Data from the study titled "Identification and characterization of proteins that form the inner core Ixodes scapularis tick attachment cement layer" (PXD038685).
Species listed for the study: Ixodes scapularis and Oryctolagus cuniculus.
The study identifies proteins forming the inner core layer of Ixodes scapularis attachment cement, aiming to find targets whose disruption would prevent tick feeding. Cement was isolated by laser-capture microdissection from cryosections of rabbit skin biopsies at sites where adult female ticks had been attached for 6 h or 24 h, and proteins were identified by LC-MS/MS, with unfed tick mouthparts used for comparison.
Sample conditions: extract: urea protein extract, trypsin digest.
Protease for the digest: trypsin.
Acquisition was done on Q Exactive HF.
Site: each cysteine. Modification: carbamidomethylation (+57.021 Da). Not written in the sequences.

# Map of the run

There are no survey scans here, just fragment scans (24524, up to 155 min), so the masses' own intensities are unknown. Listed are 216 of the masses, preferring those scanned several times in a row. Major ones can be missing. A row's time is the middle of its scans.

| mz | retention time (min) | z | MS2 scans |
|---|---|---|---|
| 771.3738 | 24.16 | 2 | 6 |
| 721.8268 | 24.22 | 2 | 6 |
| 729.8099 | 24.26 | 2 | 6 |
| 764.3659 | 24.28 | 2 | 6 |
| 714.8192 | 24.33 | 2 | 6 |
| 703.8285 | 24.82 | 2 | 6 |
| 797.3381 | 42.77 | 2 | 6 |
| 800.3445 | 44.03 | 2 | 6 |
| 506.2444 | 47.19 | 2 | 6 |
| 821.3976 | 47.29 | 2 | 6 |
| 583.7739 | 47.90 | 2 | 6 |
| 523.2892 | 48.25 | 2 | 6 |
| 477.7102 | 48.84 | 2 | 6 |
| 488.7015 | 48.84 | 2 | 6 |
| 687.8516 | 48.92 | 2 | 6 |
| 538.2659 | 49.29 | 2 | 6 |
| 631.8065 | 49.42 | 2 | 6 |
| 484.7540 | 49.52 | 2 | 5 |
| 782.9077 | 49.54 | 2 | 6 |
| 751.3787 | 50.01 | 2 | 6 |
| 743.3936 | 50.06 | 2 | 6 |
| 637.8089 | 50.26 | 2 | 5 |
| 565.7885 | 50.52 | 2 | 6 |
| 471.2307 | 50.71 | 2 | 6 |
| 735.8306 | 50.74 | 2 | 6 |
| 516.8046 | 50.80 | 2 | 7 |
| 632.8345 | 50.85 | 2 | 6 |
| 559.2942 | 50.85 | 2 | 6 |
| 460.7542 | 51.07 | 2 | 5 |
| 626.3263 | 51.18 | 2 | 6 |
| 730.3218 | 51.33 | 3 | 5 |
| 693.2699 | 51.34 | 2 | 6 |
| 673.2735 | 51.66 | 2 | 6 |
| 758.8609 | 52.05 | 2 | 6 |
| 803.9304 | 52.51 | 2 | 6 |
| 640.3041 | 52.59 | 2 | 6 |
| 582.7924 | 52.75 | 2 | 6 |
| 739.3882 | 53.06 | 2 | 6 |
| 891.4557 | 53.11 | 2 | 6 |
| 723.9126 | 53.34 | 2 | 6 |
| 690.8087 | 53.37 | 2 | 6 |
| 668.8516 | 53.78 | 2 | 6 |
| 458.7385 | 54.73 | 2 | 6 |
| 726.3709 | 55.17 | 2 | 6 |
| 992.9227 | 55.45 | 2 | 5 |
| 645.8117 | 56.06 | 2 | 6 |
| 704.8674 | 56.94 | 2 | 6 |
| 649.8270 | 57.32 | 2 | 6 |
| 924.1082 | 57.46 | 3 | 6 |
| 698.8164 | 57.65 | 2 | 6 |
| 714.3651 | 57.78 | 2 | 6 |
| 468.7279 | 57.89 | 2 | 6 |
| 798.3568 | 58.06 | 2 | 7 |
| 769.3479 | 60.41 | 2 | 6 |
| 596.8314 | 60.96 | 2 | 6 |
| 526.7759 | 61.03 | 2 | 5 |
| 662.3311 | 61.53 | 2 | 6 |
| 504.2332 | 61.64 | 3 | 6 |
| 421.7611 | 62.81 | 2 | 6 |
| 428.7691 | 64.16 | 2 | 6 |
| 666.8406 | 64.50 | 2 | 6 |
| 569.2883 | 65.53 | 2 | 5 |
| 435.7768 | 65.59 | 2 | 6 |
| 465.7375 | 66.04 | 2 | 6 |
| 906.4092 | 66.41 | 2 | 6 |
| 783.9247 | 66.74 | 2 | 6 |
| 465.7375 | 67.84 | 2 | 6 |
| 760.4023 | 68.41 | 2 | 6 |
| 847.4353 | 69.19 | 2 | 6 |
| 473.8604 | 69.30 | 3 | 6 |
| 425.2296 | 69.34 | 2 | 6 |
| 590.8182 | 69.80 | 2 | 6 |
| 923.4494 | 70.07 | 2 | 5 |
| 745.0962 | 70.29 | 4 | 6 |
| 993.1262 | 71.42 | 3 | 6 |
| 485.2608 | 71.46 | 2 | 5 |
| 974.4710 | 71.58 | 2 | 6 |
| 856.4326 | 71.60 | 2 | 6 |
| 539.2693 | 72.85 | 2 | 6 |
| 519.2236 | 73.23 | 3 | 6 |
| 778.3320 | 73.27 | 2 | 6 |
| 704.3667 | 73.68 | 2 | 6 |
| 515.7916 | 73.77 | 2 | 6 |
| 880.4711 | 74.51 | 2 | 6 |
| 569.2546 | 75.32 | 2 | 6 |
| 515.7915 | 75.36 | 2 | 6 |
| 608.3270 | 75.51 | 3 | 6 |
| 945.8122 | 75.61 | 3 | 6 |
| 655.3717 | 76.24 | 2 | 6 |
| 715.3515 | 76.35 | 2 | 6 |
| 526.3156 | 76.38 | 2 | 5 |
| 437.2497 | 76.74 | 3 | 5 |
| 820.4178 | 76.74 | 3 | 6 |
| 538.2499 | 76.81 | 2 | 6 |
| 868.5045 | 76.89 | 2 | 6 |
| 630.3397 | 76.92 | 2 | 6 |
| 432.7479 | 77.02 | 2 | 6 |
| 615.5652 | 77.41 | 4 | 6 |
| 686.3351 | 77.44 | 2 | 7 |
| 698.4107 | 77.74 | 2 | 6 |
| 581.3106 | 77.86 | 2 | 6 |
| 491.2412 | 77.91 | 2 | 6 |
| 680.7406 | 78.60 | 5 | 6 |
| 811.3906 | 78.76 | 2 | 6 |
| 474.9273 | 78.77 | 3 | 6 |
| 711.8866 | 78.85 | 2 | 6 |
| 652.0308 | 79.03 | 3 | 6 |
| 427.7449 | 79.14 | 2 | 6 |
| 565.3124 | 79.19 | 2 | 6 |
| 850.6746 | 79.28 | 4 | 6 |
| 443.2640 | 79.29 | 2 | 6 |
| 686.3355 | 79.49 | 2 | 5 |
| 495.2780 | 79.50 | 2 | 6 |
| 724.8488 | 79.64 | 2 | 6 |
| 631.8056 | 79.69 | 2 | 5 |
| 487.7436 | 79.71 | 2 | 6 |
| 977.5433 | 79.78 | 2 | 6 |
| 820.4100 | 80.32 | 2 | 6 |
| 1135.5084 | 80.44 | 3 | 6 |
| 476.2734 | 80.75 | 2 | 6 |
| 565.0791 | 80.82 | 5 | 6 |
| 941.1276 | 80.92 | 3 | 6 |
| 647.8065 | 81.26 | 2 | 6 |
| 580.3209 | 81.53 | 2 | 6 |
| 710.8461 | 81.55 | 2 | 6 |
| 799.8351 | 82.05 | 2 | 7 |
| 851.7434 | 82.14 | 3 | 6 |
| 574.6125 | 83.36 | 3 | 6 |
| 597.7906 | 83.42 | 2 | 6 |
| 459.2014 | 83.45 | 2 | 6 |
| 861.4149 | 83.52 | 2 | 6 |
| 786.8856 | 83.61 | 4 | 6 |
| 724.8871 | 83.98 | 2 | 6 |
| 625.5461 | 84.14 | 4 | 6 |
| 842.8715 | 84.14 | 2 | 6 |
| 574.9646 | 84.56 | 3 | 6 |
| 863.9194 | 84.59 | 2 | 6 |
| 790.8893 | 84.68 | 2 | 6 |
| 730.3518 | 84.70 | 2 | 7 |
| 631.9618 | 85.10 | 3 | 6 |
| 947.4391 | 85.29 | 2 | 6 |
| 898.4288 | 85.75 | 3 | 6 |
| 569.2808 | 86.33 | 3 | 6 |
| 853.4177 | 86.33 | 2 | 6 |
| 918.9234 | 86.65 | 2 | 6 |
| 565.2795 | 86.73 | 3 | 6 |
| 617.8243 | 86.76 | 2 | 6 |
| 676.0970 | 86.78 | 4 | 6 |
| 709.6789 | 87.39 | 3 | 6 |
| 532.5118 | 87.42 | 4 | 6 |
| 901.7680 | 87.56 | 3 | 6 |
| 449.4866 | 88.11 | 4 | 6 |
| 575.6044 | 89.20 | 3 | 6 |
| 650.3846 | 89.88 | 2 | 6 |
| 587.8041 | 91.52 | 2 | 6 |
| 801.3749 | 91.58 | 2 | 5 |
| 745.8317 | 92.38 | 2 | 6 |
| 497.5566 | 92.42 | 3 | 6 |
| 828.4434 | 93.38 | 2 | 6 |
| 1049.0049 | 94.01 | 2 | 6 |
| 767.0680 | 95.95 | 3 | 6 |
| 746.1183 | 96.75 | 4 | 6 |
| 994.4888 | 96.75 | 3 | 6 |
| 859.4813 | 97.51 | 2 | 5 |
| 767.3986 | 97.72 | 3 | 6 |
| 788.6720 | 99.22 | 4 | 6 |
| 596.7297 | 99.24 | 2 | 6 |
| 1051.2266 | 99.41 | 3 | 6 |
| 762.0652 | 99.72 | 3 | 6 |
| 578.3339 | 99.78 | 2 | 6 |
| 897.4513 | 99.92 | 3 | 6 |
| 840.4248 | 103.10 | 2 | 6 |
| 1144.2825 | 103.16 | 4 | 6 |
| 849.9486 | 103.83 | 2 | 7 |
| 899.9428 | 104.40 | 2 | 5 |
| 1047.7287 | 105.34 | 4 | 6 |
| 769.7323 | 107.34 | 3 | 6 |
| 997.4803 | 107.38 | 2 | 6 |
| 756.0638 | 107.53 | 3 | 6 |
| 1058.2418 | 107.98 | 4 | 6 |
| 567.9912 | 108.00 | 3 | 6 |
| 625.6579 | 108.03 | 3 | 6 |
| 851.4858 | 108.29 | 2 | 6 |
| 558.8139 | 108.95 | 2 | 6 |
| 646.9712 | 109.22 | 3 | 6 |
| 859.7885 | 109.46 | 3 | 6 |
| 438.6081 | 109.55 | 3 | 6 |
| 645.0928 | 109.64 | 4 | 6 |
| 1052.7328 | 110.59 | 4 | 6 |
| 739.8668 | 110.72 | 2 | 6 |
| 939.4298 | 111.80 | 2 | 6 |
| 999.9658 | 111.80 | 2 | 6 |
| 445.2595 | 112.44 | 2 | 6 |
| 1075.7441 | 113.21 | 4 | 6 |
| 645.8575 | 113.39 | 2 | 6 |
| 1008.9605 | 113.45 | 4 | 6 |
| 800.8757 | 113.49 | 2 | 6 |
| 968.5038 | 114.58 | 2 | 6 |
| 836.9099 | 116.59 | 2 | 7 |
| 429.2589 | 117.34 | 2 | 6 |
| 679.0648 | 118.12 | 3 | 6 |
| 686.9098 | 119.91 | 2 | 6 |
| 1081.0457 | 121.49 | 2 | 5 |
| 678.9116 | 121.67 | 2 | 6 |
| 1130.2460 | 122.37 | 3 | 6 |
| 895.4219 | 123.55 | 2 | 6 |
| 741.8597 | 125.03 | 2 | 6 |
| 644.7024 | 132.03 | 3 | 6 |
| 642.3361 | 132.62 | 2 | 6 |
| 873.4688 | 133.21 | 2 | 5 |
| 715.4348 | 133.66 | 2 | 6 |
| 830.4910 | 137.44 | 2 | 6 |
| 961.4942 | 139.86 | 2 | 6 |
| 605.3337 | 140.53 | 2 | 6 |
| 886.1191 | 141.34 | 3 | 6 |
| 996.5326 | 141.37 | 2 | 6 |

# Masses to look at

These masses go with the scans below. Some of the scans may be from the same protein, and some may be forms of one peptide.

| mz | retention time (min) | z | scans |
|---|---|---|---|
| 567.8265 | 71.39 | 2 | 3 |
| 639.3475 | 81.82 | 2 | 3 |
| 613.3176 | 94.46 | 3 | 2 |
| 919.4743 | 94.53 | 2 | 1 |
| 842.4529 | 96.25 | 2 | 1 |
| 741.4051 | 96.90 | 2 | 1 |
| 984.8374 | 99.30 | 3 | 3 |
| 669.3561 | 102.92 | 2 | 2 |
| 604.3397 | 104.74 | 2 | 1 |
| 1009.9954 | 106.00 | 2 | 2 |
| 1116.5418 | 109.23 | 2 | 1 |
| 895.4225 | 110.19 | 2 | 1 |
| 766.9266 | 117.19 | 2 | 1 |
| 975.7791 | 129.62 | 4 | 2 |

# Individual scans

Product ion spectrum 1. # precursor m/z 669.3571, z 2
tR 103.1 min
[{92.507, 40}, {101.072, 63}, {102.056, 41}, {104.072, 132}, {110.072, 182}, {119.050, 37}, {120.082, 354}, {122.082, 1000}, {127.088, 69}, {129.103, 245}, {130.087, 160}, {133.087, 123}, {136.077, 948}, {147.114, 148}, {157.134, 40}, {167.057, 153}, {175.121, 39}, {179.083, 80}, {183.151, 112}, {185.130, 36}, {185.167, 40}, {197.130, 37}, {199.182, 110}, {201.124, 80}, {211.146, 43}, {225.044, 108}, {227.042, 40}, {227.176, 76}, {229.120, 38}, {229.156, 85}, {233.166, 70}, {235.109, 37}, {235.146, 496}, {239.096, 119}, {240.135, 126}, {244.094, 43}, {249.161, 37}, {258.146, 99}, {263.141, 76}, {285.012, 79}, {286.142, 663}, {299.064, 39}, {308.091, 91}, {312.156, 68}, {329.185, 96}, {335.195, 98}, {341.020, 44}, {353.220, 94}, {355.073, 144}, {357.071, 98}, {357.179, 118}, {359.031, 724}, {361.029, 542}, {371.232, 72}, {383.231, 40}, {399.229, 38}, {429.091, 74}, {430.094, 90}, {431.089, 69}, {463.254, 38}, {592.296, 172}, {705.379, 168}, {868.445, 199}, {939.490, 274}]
Suggested sequence: GDLIAYLEQSTK
Chance of being right: 0.99
What each peak is:
  147.11 y1
  335.20 y3
  463.25 y4
  592.30 y5
  705.38 y6
  868.45 y7
  939.49 y8
  286.14 b3
  399.23 b4
  129.10 y1-H2O
  130.09 y1-NH3
  258.15 a3
  371.23 a4
  101.07 imm Q
  102.06 imm E
  136.08 imm Y

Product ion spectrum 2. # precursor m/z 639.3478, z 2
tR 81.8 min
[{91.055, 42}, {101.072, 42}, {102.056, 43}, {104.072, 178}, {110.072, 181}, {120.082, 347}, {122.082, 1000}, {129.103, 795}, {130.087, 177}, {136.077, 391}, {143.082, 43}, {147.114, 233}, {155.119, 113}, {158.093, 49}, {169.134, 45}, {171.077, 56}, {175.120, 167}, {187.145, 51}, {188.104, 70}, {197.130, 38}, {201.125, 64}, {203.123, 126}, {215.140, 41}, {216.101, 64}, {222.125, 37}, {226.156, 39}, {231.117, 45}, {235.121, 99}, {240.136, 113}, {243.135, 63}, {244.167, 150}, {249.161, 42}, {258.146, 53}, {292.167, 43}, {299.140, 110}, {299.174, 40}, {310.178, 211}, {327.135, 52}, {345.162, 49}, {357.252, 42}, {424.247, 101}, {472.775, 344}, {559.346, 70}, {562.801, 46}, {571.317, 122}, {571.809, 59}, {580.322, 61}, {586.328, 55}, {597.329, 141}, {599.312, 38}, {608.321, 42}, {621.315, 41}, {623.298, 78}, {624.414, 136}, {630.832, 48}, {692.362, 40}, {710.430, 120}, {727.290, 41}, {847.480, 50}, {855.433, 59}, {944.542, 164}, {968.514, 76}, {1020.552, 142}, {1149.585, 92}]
Suggested sequence: KESFSIYIYK
Chance of being right: 0.99
What each peak is:
  147.11 y1
  310.18 y2
  586.33 y4
  1020.55 y8
  1149.59 y9
  258.15 b2
  692.36 b6
  855.43 b7
  968.51 b8
  129.10 y1-H2O
  130.09 y1-NH3
  292.17 y2-H2O
  240.14 b2-H2O
  630.83 precursor-NH3 2+
  102.06 imm E
  120.08 imm F
  136.08 imm Y

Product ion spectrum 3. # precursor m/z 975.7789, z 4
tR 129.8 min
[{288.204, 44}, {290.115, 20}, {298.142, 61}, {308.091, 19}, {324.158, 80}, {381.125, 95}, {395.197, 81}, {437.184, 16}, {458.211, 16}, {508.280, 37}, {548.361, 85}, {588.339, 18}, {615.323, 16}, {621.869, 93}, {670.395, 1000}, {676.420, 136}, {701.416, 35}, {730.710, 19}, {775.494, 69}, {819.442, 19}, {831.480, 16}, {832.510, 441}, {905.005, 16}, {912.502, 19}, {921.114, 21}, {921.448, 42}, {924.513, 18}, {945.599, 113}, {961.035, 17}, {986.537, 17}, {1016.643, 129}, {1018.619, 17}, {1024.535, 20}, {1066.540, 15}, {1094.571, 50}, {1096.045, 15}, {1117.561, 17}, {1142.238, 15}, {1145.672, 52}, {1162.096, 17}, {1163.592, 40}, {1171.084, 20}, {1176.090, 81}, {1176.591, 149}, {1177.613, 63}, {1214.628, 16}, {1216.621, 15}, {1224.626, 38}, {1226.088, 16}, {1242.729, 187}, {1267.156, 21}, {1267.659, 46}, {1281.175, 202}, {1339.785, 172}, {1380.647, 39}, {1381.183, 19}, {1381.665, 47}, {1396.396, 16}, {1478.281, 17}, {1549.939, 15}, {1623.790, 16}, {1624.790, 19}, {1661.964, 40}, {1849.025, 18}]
Suggested sequence: YGCFSVGEPFLSIHRPLNLYPLPPEALGVQFLLR
Chance of being right: 0.90
What each peak is:
  288.20 y2
  548.36 y4
  676.42 y5
  775.49 y6
  832.51 y7
  945.60 y8
  1016.64 y9
  1145.67 y10
  1242.73 y11
  621.87 y11 2+
  1339.79 y12
  670.40 y12 2+
  1549.94 y14
  381.13 b3
  1094.57 b19 2+
  1176.09 b20 2+
  1224.63 b21 2+
  1281.18 b22 2+
  1478.28 b26 2+
  298.14 PEA internal
  324.16 PPE internal
  395.20 PPEA internal
  508.28 PPEAL internal
  1176.59 b20 2+ isotope

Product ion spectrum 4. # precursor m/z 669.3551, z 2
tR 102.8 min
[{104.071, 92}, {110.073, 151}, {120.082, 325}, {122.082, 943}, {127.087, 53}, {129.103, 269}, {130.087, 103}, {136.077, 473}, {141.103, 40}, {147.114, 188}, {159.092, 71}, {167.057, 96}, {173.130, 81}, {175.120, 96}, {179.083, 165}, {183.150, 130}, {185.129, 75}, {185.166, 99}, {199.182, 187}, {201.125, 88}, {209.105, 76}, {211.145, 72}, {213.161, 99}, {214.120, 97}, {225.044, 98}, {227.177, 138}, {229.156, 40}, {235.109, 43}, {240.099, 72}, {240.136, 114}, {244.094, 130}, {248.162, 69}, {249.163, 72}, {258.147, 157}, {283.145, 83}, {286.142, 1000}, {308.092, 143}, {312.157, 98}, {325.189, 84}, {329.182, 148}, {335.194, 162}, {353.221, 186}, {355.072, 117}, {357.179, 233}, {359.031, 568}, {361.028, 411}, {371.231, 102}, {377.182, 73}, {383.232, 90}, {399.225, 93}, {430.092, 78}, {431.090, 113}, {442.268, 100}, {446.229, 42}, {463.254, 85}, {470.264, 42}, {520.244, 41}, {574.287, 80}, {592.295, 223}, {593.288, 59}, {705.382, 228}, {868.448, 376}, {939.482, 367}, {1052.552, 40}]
Same precursor as scan 1 and at about the same time. The peaks in common include scan 1's b4, y1, y3, y4, y5, y6, y7 and y8.
Suggested sequence: GDLIAYLEQSTK
Chance of being right: 0.99
What each peak is:
  147.11 y1
  248.16 y2
  335.19 y3
  463.25 y4
  592.30 y5
  705.38 y6
  868.45 y7
  939.48 y8
  286.14 b3
  399.23 b4
  470.26 b5
  129.10 y1-H2O
  130.09 y1-NH3
  446.23 y4-NH3
  574.29 y5-H2O
  258.15 a3
  371.23 a4
  442.27 a5
  136.08 imm Y

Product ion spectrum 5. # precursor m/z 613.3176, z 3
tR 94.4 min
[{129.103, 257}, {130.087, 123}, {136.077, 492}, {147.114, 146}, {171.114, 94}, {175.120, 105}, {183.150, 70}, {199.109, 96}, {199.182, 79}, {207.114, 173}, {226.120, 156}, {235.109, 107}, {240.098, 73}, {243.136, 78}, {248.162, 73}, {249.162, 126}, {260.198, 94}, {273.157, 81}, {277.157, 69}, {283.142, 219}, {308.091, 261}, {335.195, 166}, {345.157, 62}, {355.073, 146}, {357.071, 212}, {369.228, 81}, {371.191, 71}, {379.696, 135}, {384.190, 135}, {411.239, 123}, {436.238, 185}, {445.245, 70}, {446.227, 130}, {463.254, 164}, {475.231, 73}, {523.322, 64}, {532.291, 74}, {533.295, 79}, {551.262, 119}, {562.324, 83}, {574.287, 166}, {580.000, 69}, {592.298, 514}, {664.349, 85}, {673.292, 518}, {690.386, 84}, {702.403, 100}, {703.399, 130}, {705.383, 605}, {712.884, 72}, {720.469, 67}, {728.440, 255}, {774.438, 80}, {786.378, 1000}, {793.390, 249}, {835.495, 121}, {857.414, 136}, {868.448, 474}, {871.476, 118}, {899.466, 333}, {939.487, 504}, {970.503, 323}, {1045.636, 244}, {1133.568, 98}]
Relative to scan 1, the neutral mass is about 500.23 Da heavier. Shared peaks include scan 1's y1, y3, y4, y5, y6, y7 and y8. Shifted by that mass: that scan's b3 to 786.38 (b7 here), b4 to 899.47 (b8 here).
Suggested sequence: TQDRGDLIAYLEQSTK
Chance of being right: 0.99
What each peak is:
  147.11 y1
  248.16 y2
  335.20 y3
  463.25 y4
  592.30 y5
  705.38 y6
  868.45 y7
  939.49 y8
  673.29 b6
  786.38 b7
  899.47 b8
  970.50 b9
  1133.57 b10
  129.10 y1-H2O
  130.09 y1-NH3
  445.25 y4-H2O
  446.23 y4-NH3
  574.29 y5-H2O
  207.11 AY-CO internal
  235.11 AY internal
  243.14 LE internal
  249.16 YL-CO internal
  277.16 YL internal
  136.08 imm Y

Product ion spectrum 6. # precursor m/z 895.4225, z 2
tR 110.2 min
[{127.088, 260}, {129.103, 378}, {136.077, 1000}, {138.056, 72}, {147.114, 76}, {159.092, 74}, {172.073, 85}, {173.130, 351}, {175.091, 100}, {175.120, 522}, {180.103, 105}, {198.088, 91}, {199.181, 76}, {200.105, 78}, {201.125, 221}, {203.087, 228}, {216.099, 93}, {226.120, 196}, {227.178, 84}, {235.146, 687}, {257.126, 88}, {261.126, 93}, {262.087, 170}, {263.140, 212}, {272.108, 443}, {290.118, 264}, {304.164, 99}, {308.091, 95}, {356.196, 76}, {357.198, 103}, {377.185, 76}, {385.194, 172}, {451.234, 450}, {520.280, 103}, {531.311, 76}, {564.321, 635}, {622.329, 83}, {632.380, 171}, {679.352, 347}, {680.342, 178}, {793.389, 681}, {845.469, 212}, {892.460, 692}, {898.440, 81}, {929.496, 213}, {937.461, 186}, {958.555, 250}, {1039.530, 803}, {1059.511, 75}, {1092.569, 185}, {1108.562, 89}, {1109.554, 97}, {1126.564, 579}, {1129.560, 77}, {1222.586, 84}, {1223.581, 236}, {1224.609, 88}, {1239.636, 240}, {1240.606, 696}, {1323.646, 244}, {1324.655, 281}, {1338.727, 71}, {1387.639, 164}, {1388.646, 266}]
Suggested sequence: AMSIM[+15.9949]NSFVNDIFER
Chance of being right: 0.99
What each peak is:
  175.12 y1
  304.16 y2
  451.23 y3
  564.32 y4
  679.35 y5
  793.39 y6
  892.46 y7
  1039.53 y8
  1126.56 y9
  1240.61 y10
  1387.64 y11
  203.09 b2
  290.12 b3
  1222.59 y10-H2O
  1223.58 y10-NH3
  1323.65 y11-CH4SO
  272.11 b3-H2O
  385.19 b4-H2O
  175.09 a2
  173.13 SI-CO internal
  201.13 SI internal
  262.09 M[+15.9949]N internal
  1324.66 y11-CH4SO isotope
  1388.65 y11 isotope

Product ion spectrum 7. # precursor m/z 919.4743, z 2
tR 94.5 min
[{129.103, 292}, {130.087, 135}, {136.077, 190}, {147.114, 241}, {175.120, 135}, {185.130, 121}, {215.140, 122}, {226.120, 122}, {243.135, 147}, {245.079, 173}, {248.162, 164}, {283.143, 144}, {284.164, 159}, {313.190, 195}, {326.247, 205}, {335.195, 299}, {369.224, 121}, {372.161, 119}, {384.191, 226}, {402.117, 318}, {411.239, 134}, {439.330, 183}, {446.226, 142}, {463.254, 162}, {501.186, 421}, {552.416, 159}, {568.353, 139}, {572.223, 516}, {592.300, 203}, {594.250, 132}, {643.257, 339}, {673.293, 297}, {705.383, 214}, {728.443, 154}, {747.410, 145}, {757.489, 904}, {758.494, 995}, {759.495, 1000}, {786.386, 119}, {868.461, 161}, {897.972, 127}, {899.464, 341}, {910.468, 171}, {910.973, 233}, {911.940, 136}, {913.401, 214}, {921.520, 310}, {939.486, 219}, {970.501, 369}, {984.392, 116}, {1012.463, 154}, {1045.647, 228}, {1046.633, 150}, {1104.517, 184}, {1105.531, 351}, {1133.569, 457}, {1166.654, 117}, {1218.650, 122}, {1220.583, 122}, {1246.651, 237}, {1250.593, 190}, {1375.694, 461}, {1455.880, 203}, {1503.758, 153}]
Same neutral mass as scan 5, in a different charge state and at about the same time. Shared peaks include scan 5's b10, y1, y2, y3, y4, y5, y6 and y8.
Suggested sequence: TQDRGDLIAYLEQSTK
Chance of being right: 0.99
What each peak is:
  147.11 y1
  248.16 y2
  335.20 y3
  463.25 y4
  592.30 y5
  705.38 y6
  939.49 y8
  747.41 y13 2+
  673.29 b6
  786.39 b7
  899.46 b8
  970.50 b9
  1133.57 b10
  1246.65 b11
  1375.69 b12
  1503.76 b13
  129.10 y1-H2O
  130.09 y1-NH3
  446.23 y4-NH3
  1218.65 a11
  910.47 precursor-H2O 2+
  136.08 imm Y
  910.97 precursor-H2O 2+ isotope

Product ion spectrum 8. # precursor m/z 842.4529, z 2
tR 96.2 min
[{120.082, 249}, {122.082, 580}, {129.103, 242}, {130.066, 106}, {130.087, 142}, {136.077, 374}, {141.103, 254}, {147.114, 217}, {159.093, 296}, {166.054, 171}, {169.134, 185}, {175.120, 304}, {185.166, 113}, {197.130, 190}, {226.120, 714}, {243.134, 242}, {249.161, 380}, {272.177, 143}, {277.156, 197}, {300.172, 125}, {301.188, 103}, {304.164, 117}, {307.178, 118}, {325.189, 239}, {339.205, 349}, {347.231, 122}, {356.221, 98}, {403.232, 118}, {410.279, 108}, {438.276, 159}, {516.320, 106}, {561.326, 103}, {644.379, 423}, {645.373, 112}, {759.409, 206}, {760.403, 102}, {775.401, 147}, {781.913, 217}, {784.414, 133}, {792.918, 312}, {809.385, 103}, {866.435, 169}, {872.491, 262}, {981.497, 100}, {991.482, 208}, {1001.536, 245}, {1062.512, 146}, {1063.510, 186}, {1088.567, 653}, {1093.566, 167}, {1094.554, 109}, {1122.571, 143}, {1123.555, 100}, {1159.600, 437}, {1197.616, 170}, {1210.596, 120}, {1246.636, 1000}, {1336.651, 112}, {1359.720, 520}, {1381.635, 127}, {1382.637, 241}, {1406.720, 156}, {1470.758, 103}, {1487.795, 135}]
Suggested sequence: VPQLSASELDQLVER
Chance of being right: 0.99
What each peak is:
  175.12 y1
  304.16 y2
  403.23 y3
  516.32 y4
  644.38 y5
  759.41 y6
  872.49 y7
  1001.54 y8
  1088.57 y9
  1159.60 y10
  1246.64 y11
  1359.72 y12
  1487.80 y13
  792.92 y14 2+
  197.13 b2
  325.19 b3
  438.28 b4
  1470.76 y13-NH3
  784.41 y14-NH3 2+
  307.18 b3-H2O
  169.13 a2
  410.28 a4
  226.12 PQ internal
  243.13 EL internal
  339.21 PQL internal

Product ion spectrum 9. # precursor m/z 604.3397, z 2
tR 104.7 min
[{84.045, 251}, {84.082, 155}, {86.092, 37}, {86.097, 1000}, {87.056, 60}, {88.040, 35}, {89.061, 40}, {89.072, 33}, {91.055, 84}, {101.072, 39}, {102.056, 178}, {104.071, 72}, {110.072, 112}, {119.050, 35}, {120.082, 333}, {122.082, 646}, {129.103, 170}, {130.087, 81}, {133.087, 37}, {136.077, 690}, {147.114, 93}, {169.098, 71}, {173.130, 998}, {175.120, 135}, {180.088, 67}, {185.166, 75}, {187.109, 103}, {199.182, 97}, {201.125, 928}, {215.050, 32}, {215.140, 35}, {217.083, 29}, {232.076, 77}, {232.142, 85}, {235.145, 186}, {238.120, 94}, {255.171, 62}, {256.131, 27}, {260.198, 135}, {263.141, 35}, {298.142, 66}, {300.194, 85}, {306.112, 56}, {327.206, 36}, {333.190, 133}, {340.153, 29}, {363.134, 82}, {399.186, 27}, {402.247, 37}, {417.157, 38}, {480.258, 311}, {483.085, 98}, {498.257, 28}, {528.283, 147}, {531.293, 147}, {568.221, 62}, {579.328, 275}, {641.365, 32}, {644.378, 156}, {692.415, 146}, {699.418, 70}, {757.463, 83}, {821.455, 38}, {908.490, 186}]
Suggested sequence: SLVSELVFTGR
Chance of being right: 0.99
What each peak is:
  175.12 y1
  232.14 y2
  333.19 y3
  480.26 y4
  579.33 y5
  692.42 y6
  821.46 y7
  908.49 y8
  201.13 b2
  300.19 b3
  498.26 b5-H2O
  173.13 a2
  169.10 VS-H2O internal
  187.11 VS internal
  217.08 SE internal
  84.05 imm E-H2O
  86.10 imm L/I
  102.06 imm E
  120.08 imm F

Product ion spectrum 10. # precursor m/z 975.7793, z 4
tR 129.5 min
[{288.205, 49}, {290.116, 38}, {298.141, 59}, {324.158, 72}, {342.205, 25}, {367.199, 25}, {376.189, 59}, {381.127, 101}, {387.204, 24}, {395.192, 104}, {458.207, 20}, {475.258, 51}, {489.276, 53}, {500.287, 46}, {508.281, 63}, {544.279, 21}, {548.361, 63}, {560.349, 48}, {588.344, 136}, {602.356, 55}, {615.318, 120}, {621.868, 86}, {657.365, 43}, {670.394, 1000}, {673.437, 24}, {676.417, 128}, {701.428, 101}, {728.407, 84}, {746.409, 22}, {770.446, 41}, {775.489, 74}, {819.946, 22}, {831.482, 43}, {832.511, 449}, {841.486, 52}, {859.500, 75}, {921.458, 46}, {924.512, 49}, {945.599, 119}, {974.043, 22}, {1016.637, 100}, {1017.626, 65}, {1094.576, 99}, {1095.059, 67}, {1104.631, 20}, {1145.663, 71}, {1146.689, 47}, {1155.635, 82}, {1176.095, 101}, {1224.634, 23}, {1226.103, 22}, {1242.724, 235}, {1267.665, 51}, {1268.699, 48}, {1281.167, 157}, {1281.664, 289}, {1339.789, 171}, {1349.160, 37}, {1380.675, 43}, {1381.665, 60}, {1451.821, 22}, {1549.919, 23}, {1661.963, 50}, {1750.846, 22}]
The same precursor as scan 3 and at about the same time. The peaks in common include that scan's y8, y9, y10, y11, y11 2+, y12, y12 2+ and y14.
Suggested sequence: YGCFSVGEPFLSIHRPLNLYPLPPEALGVQFLLR
Chance of being right: 0.90
What each peak is:
  288.21 y2
  548.36 y4
  676.42 y5
  775.49 y6
  832.51 y7
  945.60 y8
  1016.64 y9
  1145.66 y10
  1242.72 y11
  621.87 y11 2+
  1339.79 y12
  670.39 y12 2+
  1549.92 y14
  381.13 b3
  1750.85 b15
  1094.58 b19 2+
  1176.10 b20 2+
  1224.63 b21 2+
  1281.17 b22 2+
  298.14 PEA internal
  324.16 PPE internal
  395.19 PPEA internal
  508.28 PPEAL internal
  1281.66 b22 2+ isotope

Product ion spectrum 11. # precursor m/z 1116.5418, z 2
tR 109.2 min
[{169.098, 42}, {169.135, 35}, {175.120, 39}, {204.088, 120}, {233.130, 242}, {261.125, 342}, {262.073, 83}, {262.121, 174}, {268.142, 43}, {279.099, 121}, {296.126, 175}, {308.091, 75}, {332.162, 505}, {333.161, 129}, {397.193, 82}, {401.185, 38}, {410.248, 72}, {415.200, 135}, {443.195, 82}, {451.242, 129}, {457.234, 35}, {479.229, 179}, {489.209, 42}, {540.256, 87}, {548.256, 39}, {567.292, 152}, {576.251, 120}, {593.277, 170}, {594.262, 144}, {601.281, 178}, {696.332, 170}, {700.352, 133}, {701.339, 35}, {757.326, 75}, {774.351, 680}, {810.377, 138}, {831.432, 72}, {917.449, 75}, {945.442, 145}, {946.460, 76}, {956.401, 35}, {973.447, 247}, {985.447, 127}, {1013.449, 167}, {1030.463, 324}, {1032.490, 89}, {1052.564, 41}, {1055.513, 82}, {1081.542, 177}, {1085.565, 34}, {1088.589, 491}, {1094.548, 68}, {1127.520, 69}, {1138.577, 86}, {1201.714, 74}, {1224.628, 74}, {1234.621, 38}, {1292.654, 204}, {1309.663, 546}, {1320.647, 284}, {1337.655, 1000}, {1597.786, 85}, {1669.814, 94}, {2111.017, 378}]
Suggested sequence: not identified

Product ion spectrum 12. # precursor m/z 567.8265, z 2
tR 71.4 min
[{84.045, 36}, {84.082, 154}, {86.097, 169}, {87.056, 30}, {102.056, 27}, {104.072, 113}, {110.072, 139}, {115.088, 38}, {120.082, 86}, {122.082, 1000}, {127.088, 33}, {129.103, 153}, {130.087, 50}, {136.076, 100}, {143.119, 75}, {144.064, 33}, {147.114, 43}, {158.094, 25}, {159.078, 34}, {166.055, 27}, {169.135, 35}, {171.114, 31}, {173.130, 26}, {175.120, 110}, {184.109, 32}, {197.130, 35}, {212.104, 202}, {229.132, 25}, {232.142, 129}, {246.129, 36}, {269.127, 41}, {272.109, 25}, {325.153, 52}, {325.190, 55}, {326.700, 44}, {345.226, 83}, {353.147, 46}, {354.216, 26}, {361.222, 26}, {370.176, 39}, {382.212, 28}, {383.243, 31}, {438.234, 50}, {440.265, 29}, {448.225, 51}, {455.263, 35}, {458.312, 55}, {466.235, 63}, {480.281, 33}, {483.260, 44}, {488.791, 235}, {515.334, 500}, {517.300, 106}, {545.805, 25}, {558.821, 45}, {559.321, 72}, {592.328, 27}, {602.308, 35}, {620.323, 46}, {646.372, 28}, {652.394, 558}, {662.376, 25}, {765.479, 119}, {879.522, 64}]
Suggested sequence: TGPNLHGLIGR
Chance of being right: 0.99
What each peak is:
  175.12 y1
  232.14 y2
  345.23 y3
  458.31 y4
  515.33 y5
  652.39 y6
  326.70 y6 2+
  765.48 y7
  383.24 y7 2+
  879.52 y8
  440.27 y8 2+
  488.79 y9 2+
  517.30 y10 2+
  159.08 b2
  370.18 b4
  483.26 b5
  620.32 b6
  158.09 y1-NH3
  480.28 y9-NH3 2+
  353.15 b4-NH3
  466.24 b5-NH3
  602.31 b6-H2O
  455.26 a5
  592.33 a6
  558.82 precursor-H2O 2+
  143.12 GL-CO internal
  171.11 GL internal
  184.11 PN-CO internal
  212.10 PN internal
  269.13 GPN internal
  325.19 PNL internal
  382.21 GPNL internal
  86.10 imm L/I
  87.06 imm N
  110.07 imm H

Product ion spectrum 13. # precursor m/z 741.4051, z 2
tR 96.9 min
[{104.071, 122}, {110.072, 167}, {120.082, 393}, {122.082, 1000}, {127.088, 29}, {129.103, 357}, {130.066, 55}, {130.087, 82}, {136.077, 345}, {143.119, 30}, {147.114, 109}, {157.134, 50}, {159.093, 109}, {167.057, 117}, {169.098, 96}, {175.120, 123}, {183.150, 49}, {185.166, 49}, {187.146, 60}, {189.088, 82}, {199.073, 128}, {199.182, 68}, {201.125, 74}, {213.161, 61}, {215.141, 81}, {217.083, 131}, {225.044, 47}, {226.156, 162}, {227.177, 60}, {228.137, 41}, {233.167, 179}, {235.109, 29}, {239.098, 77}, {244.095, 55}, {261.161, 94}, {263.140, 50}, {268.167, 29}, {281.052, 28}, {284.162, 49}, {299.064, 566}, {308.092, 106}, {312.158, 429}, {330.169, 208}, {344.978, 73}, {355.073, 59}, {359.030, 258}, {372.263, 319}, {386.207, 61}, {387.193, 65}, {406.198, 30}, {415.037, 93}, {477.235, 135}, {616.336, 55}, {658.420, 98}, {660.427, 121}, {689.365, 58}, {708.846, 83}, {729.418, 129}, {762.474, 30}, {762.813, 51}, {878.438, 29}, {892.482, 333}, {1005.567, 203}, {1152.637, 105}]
Suggested sequence: DTLFIYLEDPKK
Chance of being right: 0.99
What each peak is:
  147.11 y1
  372.26 y3
  616.34 y5
  729.42 y6
  892.48 y7
  1005.57 y8
  1152.64 y9
  217.08 b2
  330.17 b3
  477.24 b4
  129.10 y1-H2O
  130.09 y1-NH3
  199.07 b2-H2O
  312.16 b3-H2O
  189.09 a2
  406.20 YLE internal
  120.08 imm F
  136.08 imm Y

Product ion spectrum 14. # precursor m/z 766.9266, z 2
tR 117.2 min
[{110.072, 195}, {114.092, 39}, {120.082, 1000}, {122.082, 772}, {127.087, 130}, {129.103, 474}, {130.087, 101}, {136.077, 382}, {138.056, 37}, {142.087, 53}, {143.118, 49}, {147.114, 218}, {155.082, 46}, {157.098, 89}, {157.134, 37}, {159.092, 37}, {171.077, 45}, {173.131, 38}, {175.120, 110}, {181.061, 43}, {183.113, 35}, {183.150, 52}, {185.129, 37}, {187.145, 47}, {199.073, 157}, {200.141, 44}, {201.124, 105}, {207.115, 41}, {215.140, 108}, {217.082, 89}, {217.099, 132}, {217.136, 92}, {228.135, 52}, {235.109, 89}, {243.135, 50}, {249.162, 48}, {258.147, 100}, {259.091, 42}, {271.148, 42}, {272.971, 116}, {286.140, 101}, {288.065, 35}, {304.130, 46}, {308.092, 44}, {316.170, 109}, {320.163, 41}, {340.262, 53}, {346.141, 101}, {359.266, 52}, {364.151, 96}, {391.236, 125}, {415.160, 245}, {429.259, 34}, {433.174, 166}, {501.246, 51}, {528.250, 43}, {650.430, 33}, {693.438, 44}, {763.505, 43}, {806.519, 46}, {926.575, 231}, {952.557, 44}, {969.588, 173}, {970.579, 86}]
Suggested sequence: ESFSIYIYK[+43.0058]VLK
Chance of being right: 0.85
Alternative assignments: something unlisted (prob. 0.15)
What each peak is:
  147.11 y1
  359.27 y3
  693.44 y5
  806.52 y6
  969.59 y7
  217.08 b2
  364.15 b3
  129.10 y1-H2O
  130.09 y1-NH3
  952.56 y7-NH3
  199.07 b2-H2O
  346.14 b3-H2O
  433.17 b4-H2O
  120.08 imm F
  136.08 imm Y

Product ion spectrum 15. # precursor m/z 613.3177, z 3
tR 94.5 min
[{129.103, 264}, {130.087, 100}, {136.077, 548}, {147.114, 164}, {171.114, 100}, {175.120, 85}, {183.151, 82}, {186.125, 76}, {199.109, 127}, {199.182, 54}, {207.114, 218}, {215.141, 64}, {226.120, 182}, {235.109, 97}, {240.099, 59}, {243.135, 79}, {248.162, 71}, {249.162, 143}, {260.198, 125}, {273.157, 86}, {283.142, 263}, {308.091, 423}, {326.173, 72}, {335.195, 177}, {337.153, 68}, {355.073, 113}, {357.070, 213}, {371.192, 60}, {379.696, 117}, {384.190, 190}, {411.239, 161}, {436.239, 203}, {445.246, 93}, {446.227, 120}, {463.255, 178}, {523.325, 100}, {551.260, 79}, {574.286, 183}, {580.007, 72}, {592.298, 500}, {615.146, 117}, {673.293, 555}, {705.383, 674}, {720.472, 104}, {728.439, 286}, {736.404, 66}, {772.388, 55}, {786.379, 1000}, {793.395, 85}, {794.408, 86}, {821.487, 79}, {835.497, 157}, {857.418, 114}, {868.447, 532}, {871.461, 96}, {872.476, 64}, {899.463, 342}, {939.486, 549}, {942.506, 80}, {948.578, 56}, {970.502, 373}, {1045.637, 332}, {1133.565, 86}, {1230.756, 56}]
Same precursor as scan 5 and at about the same time. Recurring here: scan 5's y1, y2, y3, y4, y5, y6, y7 and y8.
Suggested sequence: TQDRGDLIAYLEQSTK
Chance of being right: 0.99
What each peak is:
  147.11 y1
  248.16 y2
  335.20 y3
  463.26 y4
  592.30 y5
  705.38 y6
  868.45 y7
  939.49 y8
  673.29 b6
  337.15 b6 2+
  786.38 b7
  899.46 b8
  970.50 b9
  1133.57 b10
  129.10 y1-H2O
  130.09 y1-NH3
  445.25 y4-H2O
  446.23 y4-NH3
  574.29 y5-H2O
  942.51 a9
  207.11 AY-CO internal
  215.14 LE-CO internal
  235.11 AY internal
  243.14 LE internal
  371.19 LEQ internal
  136.08 imm Y

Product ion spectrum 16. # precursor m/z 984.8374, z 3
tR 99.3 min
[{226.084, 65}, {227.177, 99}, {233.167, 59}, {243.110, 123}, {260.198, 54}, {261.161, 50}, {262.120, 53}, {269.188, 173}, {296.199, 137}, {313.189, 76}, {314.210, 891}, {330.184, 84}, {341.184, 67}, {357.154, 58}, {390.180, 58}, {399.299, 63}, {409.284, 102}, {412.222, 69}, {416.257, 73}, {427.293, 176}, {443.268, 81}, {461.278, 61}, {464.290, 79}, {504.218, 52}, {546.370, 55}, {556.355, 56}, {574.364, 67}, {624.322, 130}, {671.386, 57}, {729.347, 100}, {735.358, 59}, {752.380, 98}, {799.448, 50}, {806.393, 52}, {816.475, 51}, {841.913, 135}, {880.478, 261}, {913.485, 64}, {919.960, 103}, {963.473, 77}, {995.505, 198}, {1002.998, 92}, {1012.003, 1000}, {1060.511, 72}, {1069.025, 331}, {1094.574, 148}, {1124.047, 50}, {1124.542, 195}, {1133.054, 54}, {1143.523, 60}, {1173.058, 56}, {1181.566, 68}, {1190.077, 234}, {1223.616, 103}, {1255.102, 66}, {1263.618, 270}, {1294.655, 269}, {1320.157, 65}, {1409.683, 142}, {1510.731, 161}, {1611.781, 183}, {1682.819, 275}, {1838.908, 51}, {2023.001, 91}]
Suggested sequence: no reliable match

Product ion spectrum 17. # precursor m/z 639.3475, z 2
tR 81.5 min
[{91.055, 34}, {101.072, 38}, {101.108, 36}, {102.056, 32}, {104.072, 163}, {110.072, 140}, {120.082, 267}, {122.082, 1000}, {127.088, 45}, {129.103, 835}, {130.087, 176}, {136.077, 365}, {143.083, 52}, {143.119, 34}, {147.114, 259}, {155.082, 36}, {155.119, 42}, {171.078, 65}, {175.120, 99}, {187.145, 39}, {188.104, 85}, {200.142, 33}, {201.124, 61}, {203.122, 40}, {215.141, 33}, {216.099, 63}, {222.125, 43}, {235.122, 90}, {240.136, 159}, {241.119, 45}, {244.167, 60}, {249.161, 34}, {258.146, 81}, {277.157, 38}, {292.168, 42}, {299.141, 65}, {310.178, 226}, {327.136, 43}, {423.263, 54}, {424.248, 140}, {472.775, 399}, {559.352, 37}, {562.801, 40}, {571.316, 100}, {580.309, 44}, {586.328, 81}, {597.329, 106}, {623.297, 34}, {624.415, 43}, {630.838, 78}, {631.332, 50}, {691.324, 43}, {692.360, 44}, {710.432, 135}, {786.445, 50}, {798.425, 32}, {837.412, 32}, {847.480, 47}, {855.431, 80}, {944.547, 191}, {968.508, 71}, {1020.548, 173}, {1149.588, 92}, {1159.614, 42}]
The same precursor as scan 2 and at about the same time. Recurring here: scan 2's b6, b7, b8, y1, y2, y4, y8 and y9.
Suggested sequence: KESFSIYIYK
Chance of being right: 0.99
What each peak is:
  147.11 y1
  310.18 y2
  423.26 y3
  586.33 y4
  786.45 y6
  1020.55 y8
  1149.59 y9
  258.15 b2
  692.36 b6
  855.43 b7
  968.51 b8
  129.10 y1-H2O
  130.09 y1-NH3
  292.17 y2-H2O
  240.14 b2-H2O
  241.12 b2-NH3
  837.41 b7-H2O
  101.11 a1
  630.84 precursor-NH3 2+
  102.06 imm E
  120.08 imm F
  136.08 imm Y

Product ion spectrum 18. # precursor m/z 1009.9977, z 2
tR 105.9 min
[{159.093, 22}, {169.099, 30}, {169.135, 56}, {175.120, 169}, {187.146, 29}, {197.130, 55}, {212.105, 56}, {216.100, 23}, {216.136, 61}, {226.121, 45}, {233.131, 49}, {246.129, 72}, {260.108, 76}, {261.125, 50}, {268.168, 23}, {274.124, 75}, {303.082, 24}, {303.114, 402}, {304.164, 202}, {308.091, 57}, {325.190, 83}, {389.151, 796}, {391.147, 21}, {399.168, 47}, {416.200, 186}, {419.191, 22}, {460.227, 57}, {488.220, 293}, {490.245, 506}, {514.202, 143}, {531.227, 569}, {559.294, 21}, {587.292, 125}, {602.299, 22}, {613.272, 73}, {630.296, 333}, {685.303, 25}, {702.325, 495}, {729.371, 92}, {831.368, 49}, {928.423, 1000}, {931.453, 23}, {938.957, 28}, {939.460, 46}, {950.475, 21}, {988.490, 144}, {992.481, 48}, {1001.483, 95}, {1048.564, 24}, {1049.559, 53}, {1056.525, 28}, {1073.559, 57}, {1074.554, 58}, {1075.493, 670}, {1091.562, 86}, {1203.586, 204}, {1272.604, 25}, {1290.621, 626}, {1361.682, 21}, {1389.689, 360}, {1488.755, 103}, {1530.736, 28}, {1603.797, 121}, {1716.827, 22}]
Suggested sequence: unknown

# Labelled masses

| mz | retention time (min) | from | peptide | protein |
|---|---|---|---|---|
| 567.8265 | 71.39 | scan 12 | TGPNLHGLIGR | Cytochrome C, putative (B7Q2Y4) |
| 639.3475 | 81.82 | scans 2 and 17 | KESFSIYIYK | Histone H2B (A0A4D5RKJ6) |
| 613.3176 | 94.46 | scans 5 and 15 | TQDRGDLIAYLEQSTK | Cytochrome C, putative (B7Q2Y4) |
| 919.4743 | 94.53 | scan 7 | TQDRGDLIAYLEQSTK | Cytochrome C, putative (B7Q2Y4) |
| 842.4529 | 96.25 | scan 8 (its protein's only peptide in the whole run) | VPQLSASELDQLVER | Putative heat shock protein (A0A4D5S2B0) (rests on one peptide) |
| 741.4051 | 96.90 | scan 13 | DTLFIYLEDPKK | Cytochrome C, putative (B7Q2Y4) |
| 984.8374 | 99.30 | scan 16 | no label | - |
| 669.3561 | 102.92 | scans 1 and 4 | GDLIAYLEQSTK | Cytochrome C, putative (B7Q2Y4) |
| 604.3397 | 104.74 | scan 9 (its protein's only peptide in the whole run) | SLVSELVFTGR | Delta(3,5)-Delta(2,4)-dienoyl-CoA isomerase, mitochondrial (B7QNU0) (rests on one peptide) |
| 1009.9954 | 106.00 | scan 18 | no label | - |
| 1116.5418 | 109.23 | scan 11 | no label | - |
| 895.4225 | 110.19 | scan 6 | AMSIM[+15.9949]NSFVNDIFER | Histone H2B (A0A4D5RKJ6) |
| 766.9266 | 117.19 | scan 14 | ESFSIYIYK[+43.0058]VLK | Histone H2B (A0A4D5RKJ6) |
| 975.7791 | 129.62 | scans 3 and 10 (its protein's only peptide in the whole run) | YGCFSVGEPFLSIHRPLNLYPLPPEALGVQFLLR | Triacylglycerol lipase, putative (B7Q378) (rests on one peptide) |

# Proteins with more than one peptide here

- Scans 1, 4, 5, 7, 12, 13 and 15: 4 peptides of Cytochrome C, putative (IscW_ISCW008740, B7Q2Y4). These scans cover residues 40-50, 74-85 and 100-115 of its 115 residues.
- Scans 2, 6, 14 and 17: 3 peptides of Histone H2B (A0A4D5RKJ6). These scans cover residues 33-45 and 57-71 of its 151 residues.